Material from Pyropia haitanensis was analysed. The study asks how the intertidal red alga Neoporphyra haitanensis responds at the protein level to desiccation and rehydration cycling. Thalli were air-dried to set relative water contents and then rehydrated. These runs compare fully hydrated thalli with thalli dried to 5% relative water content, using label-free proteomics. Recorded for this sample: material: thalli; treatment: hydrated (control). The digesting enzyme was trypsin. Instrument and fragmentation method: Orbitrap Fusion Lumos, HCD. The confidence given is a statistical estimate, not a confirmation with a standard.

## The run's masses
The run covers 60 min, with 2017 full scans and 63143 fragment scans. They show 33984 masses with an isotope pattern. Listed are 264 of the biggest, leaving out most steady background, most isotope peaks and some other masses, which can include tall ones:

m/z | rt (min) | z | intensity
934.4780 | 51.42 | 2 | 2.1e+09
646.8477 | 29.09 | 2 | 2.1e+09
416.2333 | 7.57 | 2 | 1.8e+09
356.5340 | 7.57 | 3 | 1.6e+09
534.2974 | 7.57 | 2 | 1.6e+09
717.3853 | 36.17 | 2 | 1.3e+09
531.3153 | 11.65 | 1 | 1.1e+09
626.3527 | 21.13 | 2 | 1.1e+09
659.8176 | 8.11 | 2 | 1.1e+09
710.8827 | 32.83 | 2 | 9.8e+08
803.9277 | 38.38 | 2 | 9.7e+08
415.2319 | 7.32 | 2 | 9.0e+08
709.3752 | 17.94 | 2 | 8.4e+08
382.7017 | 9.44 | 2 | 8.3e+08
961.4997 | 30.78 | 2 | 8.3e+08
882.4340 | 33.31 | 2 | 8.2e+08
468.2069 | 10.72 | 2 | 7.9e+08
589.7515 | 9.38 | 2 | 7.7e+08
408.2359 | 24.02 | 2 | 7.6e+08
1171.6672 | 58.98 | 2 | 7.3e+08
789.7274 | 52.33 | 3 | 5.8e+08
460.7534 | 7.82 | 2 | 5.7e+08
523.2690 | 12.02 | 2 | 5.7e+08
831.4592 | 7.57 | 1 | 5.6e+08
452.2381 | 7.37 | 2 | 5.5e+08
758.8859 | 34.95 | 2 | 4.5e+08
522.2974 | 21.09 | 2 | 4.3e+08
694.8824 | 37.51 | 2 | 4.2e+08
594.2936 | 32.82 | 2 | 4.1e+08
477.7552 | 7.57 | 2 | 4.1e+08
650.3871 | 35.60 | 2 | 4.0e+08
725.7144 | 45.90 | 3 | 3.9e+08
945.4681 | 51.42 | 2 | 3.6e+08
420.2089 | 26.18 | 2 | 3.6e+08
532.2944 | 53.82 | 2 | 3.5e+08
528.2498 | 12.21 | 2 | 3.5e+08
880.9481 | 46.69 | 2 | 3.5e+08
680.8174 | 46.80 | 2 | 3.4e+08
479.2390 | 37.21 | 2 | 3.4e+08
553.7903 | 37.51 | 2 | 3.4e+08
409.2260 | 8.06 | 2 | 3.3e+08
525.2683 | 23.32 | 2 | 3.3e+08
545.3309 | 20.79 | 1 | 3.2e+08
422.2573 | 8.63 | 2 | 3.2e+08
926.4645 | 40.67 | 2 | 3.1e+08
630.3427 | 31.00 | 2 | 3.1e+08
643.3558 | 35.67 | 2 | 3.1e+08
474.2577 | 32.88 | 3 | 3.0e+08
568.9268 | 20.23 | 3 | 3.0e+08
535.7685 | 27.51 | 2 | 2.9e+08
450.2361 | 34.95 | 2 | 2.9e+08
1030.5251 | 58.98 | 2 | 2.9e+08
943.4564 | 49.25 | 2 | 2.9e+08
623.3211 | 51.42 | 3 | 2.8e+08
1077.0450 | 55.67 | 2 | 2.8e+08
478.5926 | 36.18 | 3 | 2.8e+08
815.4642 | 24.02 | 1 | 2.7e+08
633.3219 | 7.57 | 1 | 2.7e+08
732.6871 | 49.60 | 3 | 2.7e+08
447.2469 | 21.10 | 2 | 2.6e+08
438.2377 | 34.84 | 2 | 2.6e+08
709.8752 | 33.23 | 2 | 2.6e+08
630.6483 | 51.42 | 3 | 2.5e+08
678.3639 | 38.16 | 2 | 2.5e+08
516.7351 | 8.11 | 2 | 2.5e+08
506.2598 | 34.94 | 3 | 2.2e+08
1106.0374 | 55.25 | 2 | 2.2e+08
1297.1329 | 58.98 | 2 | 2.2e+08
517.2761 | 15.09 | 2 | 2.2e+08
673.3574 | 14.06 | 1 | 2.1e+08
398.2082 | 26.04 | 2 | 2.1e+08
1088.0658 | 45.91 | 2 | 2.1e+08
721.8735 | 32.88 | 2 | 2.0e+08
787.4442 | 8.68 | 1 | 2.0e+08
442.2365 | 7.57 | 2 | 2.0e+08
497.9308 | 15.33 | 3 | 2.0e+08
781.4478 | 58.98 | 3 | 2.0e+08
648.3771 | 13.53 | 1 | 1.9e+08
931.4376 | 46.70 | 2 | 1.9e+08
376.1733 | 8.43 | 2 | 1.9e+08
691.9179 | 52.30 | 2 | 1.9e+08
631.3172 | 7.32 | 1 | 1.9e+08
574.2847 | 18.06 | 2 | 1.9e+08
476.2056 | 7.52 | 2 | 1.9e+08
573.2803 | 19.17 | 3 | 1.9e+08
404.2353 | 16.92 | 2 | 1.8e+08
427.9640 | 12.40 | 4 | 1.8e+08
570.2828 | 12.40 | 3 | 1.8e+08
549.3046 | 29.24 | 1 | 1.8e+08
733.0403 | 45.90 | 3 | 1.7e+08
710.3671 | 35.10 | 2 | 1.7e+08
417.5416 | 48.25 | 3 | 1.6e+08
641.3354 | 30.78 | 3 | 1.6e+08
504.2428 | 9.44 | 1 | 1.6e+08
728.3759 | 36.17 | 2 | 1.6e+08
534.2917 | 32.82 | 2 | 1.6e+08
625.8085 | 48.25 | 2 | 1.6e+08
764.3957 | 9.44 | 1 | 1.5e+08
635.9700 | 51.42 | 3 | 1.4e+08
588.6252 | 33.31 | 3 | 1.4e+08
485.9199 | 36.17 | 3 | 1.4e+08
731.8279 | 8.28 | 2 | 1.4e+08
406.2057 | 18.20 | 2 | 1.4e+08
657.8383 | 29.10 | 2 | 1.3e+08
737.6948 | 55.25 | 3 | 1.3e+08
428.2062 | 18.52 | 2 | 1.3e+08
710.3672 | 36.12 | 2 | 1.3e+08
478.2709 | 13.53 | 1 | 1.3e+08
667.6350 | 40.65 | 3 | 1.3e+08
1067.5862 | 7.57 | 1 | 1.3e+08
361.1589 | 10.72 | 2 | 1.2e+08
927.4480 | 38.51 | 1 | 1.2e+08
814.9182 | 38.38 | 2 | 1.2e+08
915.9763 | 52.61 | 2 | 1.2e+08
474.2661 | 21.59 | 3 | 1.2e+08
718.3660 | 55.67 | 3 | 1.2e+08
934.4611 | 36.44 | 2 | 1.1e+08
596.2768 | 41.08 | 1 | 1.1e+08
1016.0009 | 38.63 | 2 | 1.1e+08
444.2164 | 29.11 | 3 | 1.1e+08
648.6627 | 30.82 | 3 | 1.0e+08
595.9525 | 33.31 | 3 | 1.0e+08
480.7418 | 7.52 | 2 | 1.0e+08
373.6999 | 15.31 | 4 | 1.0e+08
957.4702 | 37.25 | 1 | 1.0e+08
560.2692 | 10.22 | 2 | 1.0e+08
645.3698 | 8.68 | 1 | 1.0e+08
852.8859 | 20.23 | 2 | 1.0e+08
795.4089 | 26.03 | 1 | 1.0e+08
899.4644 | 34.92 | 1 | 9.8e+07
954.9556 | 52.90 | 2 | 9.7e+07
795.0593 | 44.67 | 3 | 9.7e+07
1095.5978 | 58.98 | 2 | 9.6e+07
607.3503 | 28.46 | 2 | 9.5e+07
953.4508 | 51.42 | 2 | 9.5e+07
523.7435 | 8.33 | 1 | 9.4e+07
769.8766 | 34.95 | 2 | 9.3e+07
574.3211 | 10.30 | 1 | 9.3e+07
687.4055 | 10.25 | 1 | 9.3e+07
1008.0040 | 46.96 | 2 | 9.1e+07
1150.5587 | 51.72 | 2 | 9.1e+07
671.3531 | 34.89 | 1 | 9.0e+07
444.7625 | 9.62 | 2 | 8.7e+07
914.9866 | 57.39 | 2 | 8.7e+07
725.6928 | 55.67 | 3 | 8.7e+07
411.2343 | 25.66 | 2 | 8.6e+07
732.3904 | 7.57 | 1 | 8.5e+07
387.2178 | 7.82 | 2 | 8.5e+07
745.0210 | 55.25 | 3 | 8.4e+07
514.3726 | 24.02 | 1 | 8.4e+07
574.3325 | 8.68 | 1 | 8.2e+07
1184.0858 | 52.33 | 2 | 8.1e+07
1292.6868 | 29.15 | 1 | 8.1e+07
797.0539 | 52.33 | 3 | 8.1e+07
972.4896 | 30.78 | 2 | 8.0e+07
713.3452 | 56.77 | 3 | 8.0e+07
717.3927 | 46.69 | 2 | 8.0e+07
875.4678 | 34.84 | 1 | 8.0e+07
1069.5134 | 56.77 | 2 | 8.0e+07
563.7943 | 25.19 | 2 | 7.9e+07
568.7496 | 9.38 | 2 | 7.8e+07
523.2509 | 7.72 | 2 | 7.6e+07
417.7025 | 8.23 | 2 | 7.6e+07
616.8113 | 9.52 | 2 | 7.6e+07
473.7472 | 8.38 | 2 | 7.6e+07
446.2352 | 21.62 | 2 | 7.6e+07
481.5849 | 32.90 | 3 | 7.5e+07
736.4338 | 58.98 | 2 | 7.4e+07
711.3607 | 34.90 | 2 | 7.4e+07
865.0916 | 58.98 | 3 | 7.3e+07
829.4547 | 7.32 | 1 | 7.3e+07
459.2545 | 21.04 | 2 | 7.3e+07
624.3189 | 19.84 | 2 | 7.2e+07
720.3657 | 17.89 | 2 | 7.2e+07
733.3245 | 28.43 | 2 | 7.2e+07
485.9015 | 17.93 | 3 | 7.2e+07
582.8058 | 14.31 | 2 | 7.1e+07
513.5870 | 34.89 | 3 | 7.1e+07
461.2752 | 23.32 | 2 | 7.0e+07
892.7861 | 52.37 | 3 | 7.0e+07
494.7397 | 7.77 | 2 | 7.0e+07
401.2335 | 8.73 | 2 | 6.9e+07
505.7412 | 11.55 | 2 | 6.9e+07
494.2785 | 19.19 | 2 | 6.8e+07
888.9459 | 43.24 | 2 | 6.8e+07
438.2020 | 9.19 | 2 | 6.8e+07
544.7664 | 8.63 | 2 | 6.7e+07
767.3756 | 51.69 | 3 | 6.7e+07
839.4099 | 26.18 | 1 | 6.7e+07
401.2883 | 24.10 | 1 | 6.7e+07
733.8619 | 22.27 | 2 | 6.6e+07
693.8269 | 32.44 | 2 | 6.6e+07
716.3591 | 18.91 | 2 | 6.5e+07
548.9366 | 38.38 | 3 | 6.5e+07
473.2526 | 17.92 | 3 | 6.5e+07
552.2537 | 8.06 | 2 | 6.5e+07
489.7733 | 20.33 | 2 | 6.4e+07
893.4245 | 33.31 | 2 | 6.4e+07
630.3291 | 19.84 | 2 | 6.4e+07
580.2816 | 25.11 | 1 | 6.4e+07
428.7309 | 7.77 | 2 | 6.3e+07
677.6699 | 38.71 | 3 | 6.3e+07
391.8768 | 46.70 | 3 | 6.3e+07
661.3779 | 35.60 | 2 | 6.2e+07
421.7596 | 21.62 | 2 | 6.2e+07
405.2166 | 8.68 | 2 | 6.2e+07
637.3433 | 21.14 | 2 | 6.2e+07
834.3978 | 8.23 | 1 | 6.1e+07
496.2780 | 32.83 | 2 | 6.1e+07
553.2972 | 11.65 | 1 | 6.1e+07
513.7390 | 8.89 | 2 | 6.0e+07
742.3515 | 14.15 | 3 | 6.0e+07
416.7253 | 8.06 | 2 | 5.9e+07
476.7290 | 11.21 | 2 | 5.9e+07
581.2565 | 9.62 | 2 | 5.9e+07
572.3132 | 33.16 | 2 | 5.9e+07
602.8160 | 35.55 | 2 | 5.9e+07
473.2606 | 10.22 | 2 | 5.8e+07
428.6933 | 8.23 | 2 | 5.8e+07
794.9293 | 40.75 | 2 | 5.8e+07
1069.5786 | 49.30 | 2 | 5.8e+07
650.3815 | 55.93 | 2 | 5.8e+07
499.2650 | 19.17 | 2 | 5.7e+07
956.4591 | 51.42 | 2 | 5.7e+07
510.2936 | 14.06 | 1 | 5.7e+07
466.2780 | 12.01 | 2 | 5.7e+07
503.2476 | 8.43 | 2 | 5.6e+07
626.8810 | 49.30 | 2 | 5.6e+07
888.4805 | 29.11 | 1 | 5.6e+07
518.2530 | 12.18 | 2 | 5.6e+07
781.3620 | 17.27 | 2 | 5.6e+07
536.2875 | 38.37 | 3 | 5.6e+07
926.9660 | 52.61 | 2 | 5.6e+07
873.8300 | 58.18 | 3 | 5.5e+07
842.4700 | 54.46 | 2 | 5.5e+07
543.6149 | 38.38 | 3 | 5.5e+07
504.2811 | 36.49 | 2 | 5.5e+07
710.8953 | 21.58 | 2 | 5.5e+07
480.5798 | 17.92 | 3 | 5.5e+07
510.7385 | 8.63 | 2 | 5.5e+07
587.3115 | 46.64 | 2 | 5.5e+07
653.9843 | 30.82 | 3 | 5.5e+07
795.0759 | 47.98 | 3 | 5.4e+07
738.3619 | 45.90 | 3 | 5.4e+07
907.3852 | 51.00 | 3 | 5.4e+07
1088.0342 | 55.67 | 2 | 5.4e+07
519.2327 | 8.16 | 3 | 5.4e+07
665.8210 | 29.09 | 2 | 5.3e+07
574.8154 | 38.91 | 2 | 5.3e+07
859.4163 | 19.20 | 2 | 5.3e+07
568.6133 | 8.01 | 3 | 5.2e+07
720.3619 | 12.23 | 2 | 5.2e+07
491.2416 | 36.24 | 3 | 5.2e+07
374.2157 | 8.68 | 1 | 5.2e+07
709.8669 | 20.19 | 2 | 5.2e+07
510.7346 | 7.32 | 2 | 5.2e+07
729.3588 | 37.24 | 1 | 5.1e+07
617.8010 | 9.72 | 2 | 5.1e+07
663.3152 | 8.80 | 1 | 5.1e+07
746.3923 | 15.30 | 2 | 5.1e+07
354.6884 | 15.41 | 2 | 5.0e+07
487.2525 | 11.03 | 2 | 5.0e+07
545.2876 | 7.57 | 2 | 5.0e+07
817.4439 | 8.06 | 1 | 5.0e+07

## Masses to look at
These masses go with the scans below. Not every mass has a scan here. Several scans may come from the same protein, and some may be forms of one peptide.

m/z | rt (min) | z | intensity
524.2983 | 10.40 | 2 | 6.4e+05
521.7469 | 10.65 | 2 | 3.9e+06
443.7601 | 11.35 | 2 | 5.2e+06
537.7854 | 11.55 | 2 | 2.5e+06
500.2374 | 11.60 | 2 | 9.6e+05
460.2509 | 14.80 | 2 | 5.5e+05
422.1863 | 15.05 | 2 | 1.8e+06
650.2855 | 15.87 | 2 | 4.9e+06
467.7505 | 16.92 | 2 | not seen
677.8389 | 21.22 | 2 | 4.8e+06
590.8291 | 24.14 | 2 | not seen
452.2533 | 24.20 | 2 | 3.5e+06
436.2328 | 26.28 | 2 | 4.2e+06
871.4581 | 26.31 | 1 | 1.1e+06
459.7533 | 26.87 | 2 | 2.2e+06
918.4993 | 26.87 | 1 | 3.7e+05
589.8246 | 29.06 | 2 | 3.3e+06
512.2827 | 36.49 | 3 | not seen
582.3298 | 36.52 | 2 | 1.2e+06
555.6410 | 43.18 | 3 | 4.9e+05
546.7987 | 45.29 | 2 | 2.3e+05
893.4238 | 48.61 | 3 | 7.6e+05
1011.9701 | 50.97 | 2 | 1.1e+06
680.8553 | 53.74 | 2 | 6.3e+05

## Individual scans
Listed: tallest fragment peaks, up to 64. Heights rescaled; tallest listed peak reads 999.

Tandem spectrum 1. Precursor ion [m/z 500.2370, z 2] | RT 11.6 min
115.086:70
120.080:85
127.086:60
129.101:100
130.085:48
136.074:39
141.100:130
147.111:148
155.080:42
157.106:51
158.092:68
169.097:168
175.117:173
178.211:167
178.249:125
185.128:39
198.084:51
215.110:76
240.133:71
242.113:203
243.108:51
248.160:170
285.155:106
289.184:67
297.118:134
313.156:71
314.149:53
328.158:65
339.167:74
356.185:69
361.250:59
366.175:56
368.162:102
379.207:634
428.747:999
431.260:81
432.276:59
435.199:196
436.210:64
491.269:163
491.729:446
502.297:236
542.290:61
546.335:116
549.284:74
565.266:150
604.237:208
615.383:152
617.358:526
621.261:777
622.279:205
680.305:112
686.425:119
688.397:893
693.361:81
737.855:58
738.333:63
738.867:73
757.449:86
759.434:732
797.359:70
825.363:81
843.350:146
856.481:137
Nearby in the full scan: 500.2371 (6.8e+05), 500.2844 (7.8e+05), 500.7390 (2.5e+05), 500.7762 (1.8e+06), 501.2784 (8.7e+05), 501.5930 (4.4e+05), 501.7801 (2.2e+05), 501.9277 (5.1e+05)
Peak assignments:
175.117,y1
379.207,y3
565.266,y5
680.305,y6
843.350,y7
435.199,b3
621.261,b5
825.363,b7
157.106,y1-H2O
158.092,y1-NH3
215.110,y2-NH3
604.237,b5-NH3
797.359,a7
491.729,precursor-NH3^2
120.080,Imm-F
136.074,Imm-Y
Putative peptide: RYDADFGR (prob. 0.98)
Source protein: Uncharacterized protein (I4F81_002438, A0ACC3BPD0, Pyropia yezoensis)

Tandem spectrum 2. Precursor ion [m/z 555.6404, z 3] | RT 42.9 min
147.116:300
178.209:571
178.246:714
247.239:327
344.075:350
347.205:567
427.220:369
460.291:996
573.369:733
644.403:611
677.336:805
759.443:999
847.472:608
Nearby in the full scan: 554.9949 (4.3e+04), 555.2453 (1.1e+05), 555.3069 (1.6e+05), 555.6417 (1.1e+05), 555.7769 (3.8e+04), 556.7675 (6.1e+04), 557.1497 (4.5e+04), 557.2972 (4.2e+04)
Peak assignments:
347.205,y3
460.291,y4
573.369,y5
644.403,y6
759.443,y7
677.336,b6-H2O
Putative peptide: EPPKNEPLDALLTAR isolated at M+1 (prob. 0.90)
Source protein: Uncharacterized protein (I4F81_009720, A0ACC3CBP0, Pyropia yezoensis)

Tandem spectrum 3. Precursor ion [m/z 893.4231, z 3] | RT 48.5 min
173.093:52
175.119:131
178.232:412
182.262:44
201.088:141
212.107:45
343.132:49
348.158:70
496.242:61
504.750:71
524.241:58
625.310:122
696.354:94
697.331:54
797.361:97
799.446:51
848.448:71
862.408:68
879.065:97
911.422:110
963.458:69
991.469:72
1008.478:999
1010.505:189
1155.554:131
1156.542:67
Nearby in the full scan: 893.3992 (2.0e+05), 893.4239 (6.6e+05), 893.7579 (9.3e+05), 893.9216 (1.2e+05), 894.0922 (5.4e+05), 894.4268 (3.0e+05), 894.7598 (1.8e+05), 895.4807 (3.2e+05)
Peak assignments:
175.119,y1
524.241,y4
625.310,y5
911.422,y8
1008.478,y9
504.750,y9^2
1155.554,y10
201.088,b2
348.158,b3
797.361,b8
991.469,y9-NH3
963.458,b10-H2O
173.093,a2
Putative peptide: AEFFGTSGAITVNNNFPNTATYADR (prob. 0.90)
Source protein: Uncharacterized protein (I4F81_002438, A0ACC3BPD0, Pyropia yezoensis)

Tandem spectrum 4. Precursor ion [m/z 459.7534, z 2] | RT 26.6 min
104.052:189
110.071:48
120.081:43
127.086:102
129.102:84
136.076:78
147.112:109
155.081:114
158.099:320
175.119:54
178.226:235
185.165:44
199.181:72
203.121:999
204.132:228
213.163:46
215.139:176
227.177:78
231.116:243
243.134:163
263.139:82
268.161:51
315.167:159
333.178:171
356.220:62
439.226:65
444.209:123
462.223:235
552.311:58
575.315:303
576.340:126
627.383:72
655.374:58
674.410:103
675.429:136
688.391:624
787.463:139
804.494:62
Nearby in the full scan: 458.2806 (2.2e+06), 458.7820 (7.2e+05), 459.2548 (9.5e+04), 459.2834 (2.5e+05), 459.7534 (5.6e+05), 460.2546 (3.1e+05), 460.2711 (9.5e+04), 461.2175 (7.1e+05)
Peak assignments:
147.112,y1
204.132,y2
333.178,y3
462.223,y4
688.391,y6
787.463,y7
231.116,b2
129.102,y1-H2O
315.167,y3-H2O
444.209,y4-H2O
203.121,a2
185.165,internal VL-CO
199.181,internal LL-CO
213.163,internal VL
215.139,internal LE-CO
227.177,internal LL
243.134,internal LE
356.220,internal LLE
104.052,Imm-M
Putative peptide: MVLLEEGK (prob. 0.99)
Source protein: Uncharacterized protein (I4F81_002980, A0ACC3BSI7, Pyropia yezoensis)

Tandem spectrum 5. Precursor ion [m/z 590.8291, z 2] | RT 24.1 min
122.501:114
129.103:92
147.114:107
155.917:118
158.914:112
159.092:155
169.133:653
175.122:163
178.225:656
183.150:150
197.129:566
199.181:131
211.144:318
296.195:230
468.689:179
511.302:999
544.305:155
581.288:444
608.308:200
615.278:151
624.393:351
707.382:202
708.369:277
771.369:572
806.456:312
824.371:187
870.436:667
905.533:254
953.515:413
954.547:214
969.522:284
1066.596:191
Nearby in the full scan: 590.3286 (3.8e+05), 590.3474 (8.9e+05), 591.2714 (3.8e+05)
Peak assignments:
147.114,y1
608.308,y6
771.369,y7
870.436,y8
969.522,y9
211.144,b2
129.103,y1-H2O
544.305,y6-CH4SO
183.150,a2
296.195,internal PVV
Putative peptide: IPVVYAM[Oxidation]AATK isolated at M+1 (prob. 0.99)
Source protein: Uncharacterized protein (I4F81_002438, A0ACC3BPD0, Pyropia yezoensis)

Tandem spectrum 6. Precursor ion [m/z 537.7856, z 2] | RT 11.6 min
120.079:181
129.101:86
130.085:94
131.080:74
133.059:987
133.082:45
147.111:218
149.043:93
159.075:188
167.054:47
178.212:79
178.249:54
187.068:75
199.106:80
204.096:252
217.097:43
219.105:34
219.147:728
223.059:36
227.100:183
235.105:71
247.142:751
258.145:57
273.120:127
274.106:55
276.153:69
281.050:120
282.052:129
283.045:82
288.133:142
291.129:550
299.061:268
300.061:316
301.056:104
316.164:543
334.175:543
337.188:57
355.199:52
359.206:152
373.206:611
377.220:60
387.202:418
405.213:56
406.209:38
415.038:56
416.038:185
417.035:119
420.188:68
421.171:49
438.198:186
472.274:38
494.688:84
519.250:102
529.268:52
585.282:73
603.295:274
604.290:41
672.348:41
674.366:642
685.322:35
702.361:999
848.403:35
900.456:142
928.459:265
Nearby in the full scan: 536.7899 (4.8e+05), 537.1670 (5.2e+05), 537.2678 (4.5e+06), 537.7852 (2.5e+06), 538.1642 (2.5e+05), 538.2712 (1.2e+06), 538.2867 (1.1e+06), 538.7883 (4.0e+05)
Peak assignments:
147.111,y1
276.153,y2
373.206,y3
472.274,y4
603.295,b5
702.361,b6
928.459,b8
129.101,y1-H2O
130.085,y1-NH3
258.145,y2-H2O
355.199,y3-H2O
672.348,y6-H2O
900.456,y8-H2O
585.282,b5-H2O
685.322,b6-NH3
674.366,a6
529.268,precursor-NH3^2
Putative peptide: RVEMSVPEK (prob. 0.70)
Source protein: Uncharacterized protein (I4F81_002980, A0ACC3BSI7, Pyropia yezoensis), if the peptide is right

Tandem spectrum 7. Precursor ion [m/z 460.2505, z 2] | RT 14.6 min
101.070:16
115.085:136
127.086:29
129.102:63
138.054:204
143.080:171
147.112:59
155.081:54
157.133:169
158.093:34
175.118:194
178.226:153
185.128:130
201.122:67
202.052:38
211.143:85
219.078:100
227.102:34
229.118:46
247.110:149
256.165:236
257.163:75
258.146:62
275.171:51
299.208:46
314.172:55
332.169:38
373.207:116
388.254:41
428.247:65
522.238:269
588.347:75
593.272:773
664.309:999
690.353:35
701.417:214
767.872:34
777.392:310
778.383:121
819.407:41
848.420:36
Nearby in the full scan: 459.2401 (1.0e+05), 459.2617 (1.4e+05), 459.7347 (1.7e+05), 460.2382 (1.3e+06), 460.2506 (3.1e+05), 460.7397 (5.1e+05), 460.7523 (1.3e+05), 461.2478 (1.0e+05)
Peak assignments:
147.112,y1
275.171,y2
388.254,y3
701.417,y6
219.078,b2
129.102,y1-H2O
258.146,y2-NH3
155.081,b2-CH4SO
428.247,precursor-CH4SO^2
101.070,Imm-Q
Putative peptide: AM[Oxidation]LAELQK (prob. 0.90)
Source protein: Uncharacterized protein (I4F81_000129, A0ACC3BIB0, Pyropia yezoensis)

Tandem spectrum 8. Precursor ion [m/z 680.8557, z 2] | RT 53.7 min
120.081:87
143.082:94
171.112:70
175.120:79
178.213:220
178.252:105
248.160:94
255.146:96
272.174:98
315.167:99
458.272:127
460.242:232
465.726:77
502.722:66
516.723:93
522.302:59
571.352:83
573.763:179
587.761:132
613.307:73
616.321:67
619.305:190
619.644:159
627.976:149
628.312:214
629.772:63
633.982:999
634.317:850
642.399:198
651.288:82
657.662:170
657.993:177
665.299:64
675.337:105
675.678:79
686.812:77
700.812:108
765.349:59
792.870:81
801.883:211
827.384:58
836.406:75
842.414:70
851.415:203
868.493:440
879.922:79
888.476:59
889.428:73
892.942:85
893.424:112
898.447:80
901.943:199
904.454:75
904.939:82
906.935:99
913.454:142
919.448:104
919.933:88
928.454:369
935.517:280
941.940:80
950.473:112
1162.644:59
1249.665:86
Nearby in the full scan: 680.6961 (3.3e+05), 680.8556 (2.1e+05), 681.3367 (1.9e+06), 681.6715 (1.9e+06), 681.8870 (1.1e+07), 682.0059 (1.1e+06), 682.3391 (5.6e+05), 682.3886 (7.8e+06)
Peak assignments:
248.160,y2
460.242,y4
888.476,y8
1249.665,y11
616.321,y11-H2O^2
120.081,Imm-F
Putative peptide: [Gln->pyro-Glu]-QITFSEVIPDTK (prob. 0.90)
Source protein: Uncharacterized protein (I4F81_002980, A0ACC3BSI7, Pyropia yezoensis)

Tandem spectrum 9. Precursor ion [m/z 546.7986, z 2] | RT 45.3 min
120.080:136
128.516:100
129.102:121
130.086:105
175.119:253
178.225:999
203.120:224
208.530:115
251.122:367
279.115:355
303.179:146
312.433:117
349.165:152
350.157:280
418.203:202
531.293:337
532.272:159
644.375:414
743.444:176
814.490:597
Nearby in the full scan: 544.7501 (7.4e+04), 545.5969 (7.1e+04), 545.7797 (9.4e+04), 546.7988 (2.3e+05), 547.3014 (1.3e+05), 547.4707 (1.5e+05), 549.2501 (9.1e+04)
Peak assignments:
175.119,y1
418.203,y4
531.293,y5
644.375,y6
743.444,y7
814.490,y8
279.115,b2
350.157,b3
251.122,a2
120.080,Imm-F
Putative peptide: FMAVILGEGR (prob. 0.99)
Source protein: Uncharacterized protein (I4F81_009290, A0ACC3C967, Pyropia yezoensis)

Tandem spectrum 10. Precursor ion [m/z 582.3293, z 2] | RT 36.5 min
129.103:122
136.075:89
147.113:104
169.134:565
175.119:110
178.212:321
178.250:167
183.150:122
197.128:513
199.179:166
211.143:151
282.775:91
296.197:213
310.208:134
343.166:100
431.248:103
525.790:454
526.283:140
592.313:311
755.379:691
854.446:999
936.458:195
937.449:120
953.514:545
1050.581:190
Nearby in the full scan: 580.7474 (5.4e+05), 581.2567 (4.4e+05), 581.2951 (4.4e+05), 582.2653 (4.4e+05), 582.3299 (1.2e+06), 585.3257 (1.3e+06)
Peak assignments:
147.113,y1
592.313,y6
755.379,y7
854.446,y8
953.514,y9
1050.581,y10
525.790,y10^2
211.143,b2
310.208,b3
129.103,y1-H2O
183.150,a2
169.134,internal PV-CO
197.128,internal PV
296.197,internal PVV
136.075,Imm-Y
Putative peptide: IPVVYAMAATK (prob. 0.99)
Source protein: Uncharacterized protein (I4F81_002438, A0ACC3BPD0, Pyropia yezoensis)

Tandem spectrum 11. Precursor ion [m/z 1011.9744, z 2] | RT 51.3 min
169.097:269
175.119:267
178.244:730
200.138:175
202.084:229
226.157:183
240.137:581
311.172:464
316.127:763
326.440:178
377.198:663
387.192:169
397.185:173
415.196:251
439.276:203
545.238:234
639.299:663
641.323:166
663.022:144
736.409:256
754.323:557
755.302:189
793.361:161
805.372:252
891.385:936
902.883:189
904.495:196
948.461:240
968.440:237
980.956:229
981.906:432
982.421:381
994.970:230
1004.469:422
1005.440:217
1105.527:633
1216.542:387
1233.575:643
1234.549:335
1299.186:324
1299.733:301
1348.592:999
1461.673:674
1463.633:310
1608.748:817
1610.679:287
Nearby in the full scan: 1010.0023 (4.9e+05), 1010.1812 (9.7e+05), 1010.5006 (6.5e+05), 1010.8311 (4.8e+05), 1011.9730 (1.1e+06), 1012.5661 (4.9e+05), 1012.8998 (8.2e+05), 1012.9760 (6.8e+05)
Peak assignments:
175.119,y1
377.198,y3
639.299,y5
754.323,y6
891.385,y7
1004.469,y8
1105.527,y9
1233.575,y10
1348.592,y11
1461.673,y12
1608.748,y13
202.084,b2
316.127,b4
415.196,b5
1216.542,y10-NH3
397.185,b5-H2O
545.238,b6-NH3
Putative peptide: NSGGVFLDQTIHDFDMAR (prob. 0.99)
Source protein: Uncharacterized protein (I4F81_002438, A0ACC3BPD0, Pyropia yezoensis)

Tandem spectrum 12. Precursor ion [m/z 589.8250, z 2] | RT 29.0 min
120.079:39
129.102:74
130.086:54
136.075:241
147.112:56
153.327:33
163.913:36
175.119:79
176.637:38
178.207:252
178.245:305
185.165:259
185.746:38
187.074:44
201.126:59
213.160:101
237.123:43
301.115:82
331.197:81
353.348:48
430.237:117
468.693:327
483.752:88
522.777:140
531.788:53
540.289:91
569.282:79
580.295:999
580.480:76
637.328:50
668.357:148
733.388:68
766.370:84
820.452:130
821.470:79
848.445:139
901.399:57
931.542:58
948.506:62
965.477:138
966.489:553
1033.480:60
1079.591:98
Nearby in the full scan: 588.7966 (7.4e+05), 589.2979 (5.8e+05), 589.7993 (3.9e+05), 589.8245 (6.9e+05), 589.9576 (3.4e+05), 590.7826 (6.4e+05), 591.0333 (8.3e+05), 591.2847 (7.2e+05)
Peak assignments:
147.112,y1
331.197,y3
766.370,y8
966.489,y10
483.752,y10^2
540.289,y11^2
213.160,b2
848.445,b9
129.102,y1-H2O
130.086,y1-NH3
185.165,a2
820.452,a9
Putative peptide: VLSLEGAGVPSK plus a sodium ion in place of a proton (+21.982 Da), site not determined (prob. 0.40)
Source protein: Uncharacterized protein (I4F81_000129, A0ACC3BIB0, Pyropia yezoensis), if the peptide is right

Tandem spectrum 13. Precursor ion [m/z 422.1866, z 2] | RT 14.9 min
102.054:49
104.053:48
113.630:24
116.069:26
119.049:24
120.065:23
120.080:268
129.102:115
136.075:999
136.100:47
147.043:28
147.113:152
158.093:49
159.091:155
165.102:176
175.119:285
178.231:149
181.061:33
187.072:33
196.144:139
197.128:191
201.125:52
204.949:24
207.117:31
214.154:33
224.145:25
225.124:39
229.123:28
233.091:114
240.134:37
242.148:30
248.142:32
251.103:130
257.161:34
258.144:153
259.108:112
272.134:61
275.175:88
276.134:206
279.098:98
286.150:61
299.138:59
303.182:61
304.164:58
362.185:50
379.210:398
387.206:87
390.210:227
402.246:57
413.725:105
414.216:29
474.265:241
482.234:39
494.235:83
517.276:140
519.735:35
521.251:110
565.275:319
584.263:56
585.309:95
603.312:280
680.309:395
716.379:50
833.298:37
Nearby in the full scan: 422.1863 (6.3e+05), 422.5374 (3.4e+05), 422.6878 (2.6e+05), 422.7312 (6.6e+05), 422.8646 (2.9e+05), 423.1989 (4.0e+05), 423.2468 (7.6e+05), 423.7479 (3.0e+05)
Compared with scan 1, the neutral mass is about 156.10 Da lighter. Recurring here: that scan's y1, y3, y5 and y6. Moved by the same mass: scan 1's b3 to 279.098 (b2 here).
Peak assignments:
175.119,y1
379.210,y3
494.235,y4
565.275,y5
680.309,y6
279.098,b2
158.093,y1-NH3
362.185,y3-NH3
251.103,a2
187.072,internal DA
120.080,Imm-F
136.075,Imm-Y
Putative peptide: YDADFGR (prob. 0.95)
Source protein: Uncharacterized protein (I4F81_002438, A0ACC3BPD0, Pyropia yezoensis)

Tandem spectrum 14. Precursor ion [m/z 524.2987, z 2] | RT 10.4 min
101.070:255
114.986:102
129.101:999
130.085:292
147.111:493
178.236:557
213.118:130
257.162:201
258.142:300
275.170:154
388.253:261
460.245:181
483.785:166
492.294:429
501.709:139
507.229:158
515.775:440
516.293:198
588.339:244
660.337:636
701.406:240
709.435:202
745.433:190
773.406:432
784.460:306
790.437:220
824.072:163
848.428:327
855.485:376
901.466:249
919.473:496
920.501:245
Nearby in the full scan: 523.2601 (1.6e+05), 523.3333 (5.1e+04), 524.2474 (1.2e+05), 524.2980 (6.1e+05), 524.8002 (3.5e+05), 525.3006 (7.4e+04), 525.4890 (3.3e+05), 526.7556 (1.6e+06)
Compared with scan 7, the neutral mass is about 128.10 Da heavier. Recurring here: that scan's y1, y2, y3 and y6.
Peak assignments:
147.111,y1
275.170,y2
388.253,y3
588.339,y5
701.406,y6
919.473,y8
460.245,y8^2
660.337,b6
773.406,b7
901.466,b8
129.101,y1-H2O
130.085,y1-NH3
258.142,y2-NH3
855.485,y8-CH4SO
492.294,precursor-CH4SO^2
515.775,precursor-NH3^2
101.070,Imm-Q
Putative peptide: KAM[Oxidation]LAELQK (prob. 0.99)
Source protein: Uncharacterized protein (I4F81_000129, A0ACC3BIB0, Pyropia yezoensis)

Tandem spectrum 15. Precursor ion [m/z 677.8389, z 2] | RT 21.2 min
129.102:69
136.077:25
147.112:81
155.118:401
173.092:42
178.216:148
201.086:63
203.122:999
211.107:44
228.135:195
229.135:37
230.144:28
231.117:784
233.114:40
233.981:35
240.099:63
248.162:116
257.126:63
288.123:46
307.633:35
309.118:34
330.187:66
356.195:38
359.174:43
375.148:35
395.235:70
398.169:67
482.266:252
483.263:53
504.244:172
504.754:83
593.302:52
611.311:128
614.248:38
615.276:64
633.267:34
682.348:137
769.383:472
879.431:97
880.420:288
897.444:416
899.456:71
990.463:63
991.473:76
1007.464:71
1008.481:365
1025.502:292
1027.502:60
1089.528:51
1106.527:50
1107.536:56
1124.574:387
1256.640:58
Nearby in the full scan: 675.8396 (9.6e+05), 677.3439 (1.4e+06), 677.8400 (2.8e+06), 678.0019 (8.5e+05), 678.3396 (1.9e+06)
Peak assignments:
147.112,y1
248.162,y2
395.235,y3
482.266,y4
611.311,y5
682.348,y6
769.383,y7
897.444,y8
1025.502,y9
1124.574,y10
231.117,b2
330.187,b3
1107.536,b10
129.102,y1-H2O
593.302,y5-H2O
879.431,y8-H2O
880.420,y8-NH3
1008.481,y9-NH3
504.244,y9-H2O^2
1089.528,b10-H2O
203.122,a2
257.126,internal QQ
288.123,internal SAE
356.195,internal VQQ
Putative peptide: VMVQQSAESFTK (prob. 0.99)
Source protein: Uncharacterized protein (I4F81_002438, A0ACC3BPD0, Pyropia yezoensis)

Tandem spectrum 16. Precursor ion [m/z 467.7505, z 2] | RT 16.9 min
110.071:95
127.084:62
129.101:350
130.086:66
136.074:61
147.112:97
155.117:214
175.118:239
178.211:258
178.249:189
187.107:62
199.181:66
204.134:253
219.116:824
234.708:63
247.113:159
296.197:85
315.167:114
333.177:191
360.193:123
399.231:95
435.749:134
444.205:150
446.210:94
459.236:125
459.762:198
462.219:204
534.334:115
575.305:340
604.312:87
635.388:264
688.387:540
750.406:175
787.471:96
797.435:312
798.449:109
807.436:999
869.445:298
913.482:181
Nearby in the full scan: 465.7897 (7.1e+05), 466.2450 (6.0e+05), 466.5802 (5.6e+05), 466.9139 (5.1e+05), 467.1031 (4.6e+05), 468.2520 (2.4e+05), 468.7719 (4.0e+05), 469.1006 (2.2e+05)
Against scan 4, the neutral mass is about 15.99 Da heavier. Recurring here: scan 4's y1, y2, y3, y4, y6 and y7. Moved by the same mass: that scan's b2 to 247.113.
Peak assignments:
147.112,y1
204.134,y2
333.177,y3
462.219,y4
575.305,y5
688.387,y6
787.471,y7
247.113,b2
360.193,b3
129.101,y1-H2O
130.086,y1-NH3
187.107,y2-NH3
315.167,y3-H2O
444.205,y4-H2O
296.197,b3-CH4SO
219.116,a2
435.749,precursor-CH4SO^2
459.236,precursor-NH3^2
Putative peptide: M[Oxidation]VLLEEGK (prob. 0.99)
Source protein: Uncharacterized protein (I4F81_002980, A0ACC3BSI7, Pyropia yezoensis)

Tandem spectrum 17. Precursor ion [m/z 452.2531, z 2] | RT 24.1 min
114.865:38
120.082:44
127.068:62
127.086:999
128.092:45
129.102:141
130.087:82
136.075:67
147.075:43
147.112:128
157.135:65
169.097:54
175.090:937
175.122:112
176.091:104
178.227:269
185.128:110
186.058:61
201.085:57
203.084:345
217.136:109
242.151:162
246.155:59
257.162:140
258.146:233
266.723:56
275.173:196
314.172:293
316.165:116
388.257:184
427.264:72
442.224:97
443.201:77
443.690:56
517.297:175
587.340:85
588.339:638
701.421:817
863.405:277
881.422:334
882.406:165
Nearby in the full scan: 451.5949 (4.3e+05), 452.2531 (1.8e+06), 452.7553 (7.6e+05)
Relative to scan 7, the neutral mass is about 15.99 Da lighter. Recurring here: that scan's y1, y2, y3 and y6. Moved by the same mass: that scan's b2 to 203.084.
Peak assignments:
147.112,y1
275.173,y2
388.257,y3
517.297,y4
588.339,y5
701.421,y6
203.084,b2
316.165,b3
129.102,y1-H2O
130.087,y1-NH3
257.162,y2-H2O
258.146,y2-NH3
175.090,a2
157.135,internal LA-CO
185.128,internal LA
242.151,internal LQ
314.172,internal LAE
176.091,a2 M+1
Putative peptide: AMLAELQK (prob. 0.99)
Source protein: Uncharacterized protein (I4F81_000129, A0ACC3BIB0, Pyropia yezoensis)

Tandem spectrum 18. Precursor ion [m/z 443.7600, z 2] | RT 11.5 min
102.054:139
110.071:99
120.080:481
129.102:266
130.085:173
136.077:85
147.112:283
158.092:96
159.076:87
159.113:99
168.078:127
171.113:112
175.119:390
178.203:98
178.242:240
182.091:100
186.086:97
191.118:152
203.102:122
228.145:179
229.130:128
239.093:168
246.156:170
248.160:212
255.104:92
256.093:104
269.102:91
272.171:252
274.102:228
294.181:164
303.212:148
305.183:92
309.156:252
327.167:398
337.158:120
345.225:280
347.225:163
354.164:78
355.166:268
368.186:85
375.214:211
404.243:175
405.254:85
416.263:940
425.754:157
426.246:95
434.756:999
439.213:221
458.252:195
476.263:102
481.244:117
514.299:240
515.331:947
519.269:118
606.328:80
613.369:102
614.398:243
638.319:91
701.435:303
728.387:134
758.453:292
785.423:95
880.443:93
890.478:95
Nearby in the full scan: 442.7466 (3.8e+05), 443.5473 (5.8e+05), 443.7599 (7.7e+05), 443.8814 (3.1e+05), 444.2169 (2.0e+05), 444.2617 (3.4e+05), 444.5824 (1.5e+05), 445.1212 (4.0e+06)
Peak assignments:
175.119,y1
246.156,y2
345.225,y3
416.263,y4
515.331,y5
614.398,y6
701.435,y7
758.453,y8
186.086,b2
228.145,y2-H2O
229.130,y2-NH3
168.078,b2-H2O
256.093,b3-NH3
355.166,b4-NH3
158.092,a2
434.756,precursor-H2O^2
171.113,internal VA
Putative peptide: QGSVVAVAR (prob. 0.99)
Source protein: Uncharacterized protein (I4F81_002980, A0ACC3BSI7, Pyropia yezoensis)

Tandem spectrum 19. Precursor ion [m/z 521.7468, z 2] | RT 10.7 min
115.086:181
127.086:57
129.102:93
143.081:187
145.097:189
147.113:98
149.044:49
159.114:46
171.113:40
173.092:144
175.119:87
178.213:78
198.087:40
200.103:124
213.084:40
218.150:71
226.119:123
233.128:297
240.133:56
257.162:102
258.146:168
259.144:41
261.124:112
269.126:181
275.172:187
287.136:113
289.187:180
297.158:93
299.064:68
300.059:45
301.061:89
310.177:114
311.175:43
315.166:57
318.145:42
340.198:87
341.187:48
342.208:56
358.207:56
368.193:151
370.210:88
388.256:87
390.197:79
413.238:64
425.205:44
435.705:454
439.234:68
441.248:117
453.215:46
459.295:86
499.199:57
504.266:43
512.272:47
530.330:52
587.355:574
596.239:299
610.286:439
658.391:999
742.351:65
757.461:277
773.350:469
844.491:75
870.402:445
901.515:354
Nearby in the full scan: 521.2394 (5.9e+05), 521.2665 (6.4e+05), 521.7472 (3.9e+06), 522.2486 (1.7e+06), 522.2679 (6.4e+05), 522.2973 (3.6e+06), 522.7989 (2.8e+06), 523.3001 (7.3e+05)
Peak assignments:
147.113,y1
275.172,y2
390.197,y3
610.286,y5
773.350,y6
870.402,y7
435.705,y7^2
173.092,b2
129.102,y1-H2O
257.162,y2-H2O
258.146,y2-NH3
145.097,a2
318.145,internal PYG
596.239,internal PYGYD
Putative peptide: ATPYGYDQK (prob. 0.99)
Source protein: Uncharacterized protein (I4F81_002438, A0ACC3BPD0, Pyropia yezoensis)

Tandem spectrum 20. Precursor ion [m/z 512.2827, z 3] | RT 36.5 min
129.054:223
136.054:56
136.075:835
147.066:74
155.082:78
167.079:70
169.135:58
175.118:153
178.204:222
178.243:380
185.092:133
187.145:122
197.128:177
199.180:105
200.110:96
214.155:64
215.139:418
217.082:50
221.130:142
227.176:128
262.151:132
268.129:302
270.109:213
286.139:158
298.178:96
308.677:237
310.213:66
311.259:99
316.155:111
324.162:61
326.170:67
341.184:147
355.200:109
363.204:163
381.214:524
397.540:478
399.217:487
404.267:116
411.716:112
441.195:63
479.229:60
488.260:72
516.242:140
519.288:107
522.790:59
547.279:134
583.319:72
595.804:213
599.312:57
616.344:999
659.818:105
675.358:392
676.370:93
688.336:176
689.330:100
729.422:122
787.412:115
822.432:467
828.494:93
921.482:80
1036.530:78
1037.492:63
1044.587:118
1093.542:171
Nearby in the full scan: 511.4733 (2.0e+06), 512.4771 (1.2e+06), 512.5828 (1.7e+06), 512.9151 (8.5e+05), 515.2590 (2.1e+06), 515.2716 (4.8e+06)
Peak assignments:
175.118,y1
404.267,y3
519.288,y4
616.344,y5
308.677,y5^2
729.422,y6
828.494,y7
1044.587,y9
522.790,y9^2
599.312,y5-NH3
326.170,b3-NH3
688.336,b6-H2O
787.412,b7-H2O
214.155,a2
310.213,internal VIP
Putative peptide: QITFSEVIPDTKR isolated at M+1 (prob. 0.99)
Source protein: Uncharacterized protein (I4F81_002980, A0ACC3BSI7, Pyropia yezoensis)

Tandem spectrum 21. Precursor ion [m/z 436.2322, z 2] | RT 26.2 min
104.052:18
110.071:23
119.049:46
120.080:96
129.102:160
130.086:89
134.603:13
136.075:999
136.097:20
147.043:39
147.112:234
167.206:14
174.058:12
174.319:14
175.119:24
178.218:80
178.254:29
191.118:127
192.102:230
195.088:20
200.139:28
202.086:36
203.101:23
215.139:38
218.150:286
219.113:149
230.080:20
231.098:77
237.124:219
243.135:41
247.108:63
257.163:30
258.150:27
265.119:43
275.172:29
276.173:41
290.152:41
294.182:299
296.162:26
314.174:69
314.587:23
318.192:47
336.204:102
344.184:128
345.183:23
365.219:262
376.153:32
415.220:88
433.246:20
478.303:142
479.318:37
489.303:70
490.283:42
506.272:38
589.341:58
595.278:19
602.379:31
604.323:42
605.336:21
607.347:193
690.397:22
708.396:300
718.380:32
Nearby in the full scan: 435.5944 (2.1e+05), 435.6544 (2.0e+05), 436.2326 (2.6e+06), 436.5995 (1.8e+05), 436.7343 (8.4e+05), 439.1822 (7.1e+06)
Peak assignments:
147.112,y1
294.182,y2
365.219,y3
478.303,y4
607.347,y5
708.396,y6
265.119,b2
129.102,y1-H2O
130.086,y1-NH3
276.173,y2-H2O
589.341,y5-H2O
247.108,b2-H2O
376.153,b3-H2O
237.124,a2
191.118,internal AF-CO
203.101,internal TE-CO
215.139,internal EL-CO
219.113,internal AF
231.098,internal TE
243.135,internal EL
296.162,internal ELA-H2O
314.174,internal ELA
344.184,internal TEL
415.220,internal TELA
120.080,Imm-F
136.075,Imm-Y
Putative peptide: YTELAFK (prob. 0.99)
Source protein: Uncharacterized protein (I4F81_000129, A0ACC3BIB0, Pyropia yezoensis)

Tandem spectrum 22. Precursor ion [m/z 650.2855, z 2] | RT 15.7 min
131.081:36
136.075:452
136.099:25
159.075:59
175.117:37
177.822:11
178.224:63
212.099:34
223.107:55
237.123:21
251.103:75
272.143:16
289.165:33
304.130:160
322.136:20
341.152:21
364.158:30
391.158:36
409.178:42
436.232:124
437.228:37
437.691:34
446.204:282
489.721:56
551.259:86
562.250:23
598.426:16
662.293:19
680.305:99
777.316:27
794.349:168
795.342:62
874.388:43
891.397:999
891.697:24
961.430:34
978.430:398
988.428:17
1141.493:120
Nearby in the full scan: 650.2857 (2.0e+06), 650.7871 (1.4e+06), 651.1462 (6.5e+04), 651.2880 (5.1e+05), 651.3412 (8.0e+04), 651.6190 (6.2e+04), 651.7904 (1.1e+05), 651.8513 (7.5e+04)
Peak assignments:
175.117,y1
289.165,y2
436.232,y3
551.259,y4
680.305,y5
794.349,y6
891.397,y7
446.204,y7^2
978.430,y8
489.721,y8^2
1141.493,y9
159.075,b2
322.136,b3
409.178,b4
662.293,y5-H2O
777.316,y6-NH3
437.691,y7-NH3^2
562.250,y9-H2O^2
304.130,b3-H2O
391.158,b4-H2O
131.081,a2
223.107,internal YS-CO
251.103,internal YS
136.075,Imm-Y
Putative peptide: GTYSPNEDFNR (prob. 0.99)
Source protein: Uncharacterized protein (I4F81_000129, A0ACC3BIB0, Pyropia yezoensis)

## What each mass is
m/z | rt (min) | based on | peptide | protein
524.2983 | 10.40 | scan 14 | KAM[Oxidation]LAELQK | Uncharacterized protein (A0ACC3BIB0)
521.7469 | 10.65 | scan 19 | ATPYGYDQK | Uncharacterized protein (A0ACC3BPD0)
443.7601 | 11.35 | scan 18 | QGSVVAVAR | Uncharacterized protein (A0ACC3BSI7)
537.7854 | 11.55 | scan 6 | RVEMSVPEK (uncertain) | Uncharacterized protein (A0ACC3BSI7), if the peptide is right
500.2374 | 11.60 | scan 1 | RYDADFGR | Uncharacterized protein (A0ACC3BPD0)
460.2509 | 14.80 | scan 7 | AM[Oxidation]LAELQK | Uncharacterized protein (A0ACC3BIB0)
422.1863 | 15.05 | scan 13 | YDADFGR | Uncharacterized protein (A0ACC3BPD0)
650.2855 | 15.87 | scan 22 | GTYSPNEDFNR | Uncharacterized protein (A0ACC3BIB0)
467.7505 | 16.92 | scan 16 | M[Oxidation]VLLEEGK | Uncharacterized protein (A0ACC3BSI7)
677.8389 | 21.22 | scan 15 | VMVQQSAESFTK | Uncharacterized protein (A0ACC3BPD0)
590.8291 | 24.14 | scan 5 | IPVVYAM[Oxidation]AATK isolated at M+1 | Uncharacterized protein (A0ACC3BPD0)
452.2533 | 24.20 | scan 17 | AMLAELQK | Uncharacterized protein (A0ACC3BIB0)
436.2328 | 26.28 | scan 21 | YTELAFK | Uncharacterized protein (A0ACC3BIB0)
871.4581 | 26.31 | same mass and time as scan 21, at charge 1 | YTELAFK | Uncharacterized protein (A0ACC3BIB0)
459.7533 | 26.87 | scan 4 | MVLLEEGK | Uncharacterized protein (A0ACC3BSI7)
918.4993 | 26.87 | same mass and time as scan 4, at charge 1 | MVLLEEGK | Uncharacterized protein (A0ACC3BSI7)
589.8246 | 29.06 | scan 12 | VLSLEGAGVPSK + a sodium ion in place of a proton (+21.982 Da) (site open) (only a guess) | Uncharacterized protein (A0ACC3BIB0), if the peptide is right
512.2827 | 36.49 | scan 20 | QITFSEVIPDTKR isolated at M+1 | Uncharacterized protein (A0ACC3BSI7)
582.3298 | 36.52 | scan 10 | IPVVYAMAATK | Uncharacterized protein (A0ACC3BPD0)
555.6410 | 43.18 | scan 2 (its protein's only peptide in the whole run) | EPPKNEPLDALLTAR isolated at M+1 | Uncharacterized protein (A0ACC3CBP0) (rests on one peptide)
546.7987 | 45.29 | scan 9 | FMAVILGEGR | Uncharacterized protein (A0ACC3C967)
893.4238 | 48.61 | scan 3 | AEFFGTSGAITVNNNFPNTATYADR | Uncharacterized protein (A0ACC3BPD0)
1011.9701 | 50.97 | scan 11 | NSGGVFLDQTIHDFDMAR | Uncharacterized protein (A0ACC3BPD0)
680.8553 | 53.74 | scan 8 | [Gln->pyro-Glu]-QITFSEVIPDTK | Uncharacterized protein (A0ACC3BSI7)

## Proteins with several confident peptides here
- Scans 1, 3, 5, 10, 11, 13, 15 and 19: 7 peptides of Uncharacterized protein (I4F81_002438, A0ACC3BPD0, Pyropia yezoensis). These scans cover residues 39-50, 191-198, 231-248, 297-330 and 376-386 of its 404 residues.
- Scans 4, 8, 16, 18 and 20: 4 peptides of Uncharacterized protein (I4F81_002980, A0ACC3BSI7, Pyropia yezoensis). These scans cover residues 175-183, 192-204 and 312-319 of its 328 residues. Scan 6 may belong here too.
- Scans 7, 14, 17, 21 and 22: 4 peptides of Uncharacterized protein (I4F81_000129, A0ACC3BIB0, Pyropia yezoensis). These scans cover residues 202-208, 262-272 and 406-414 of its 423 residues. Scan 12 may belong here too.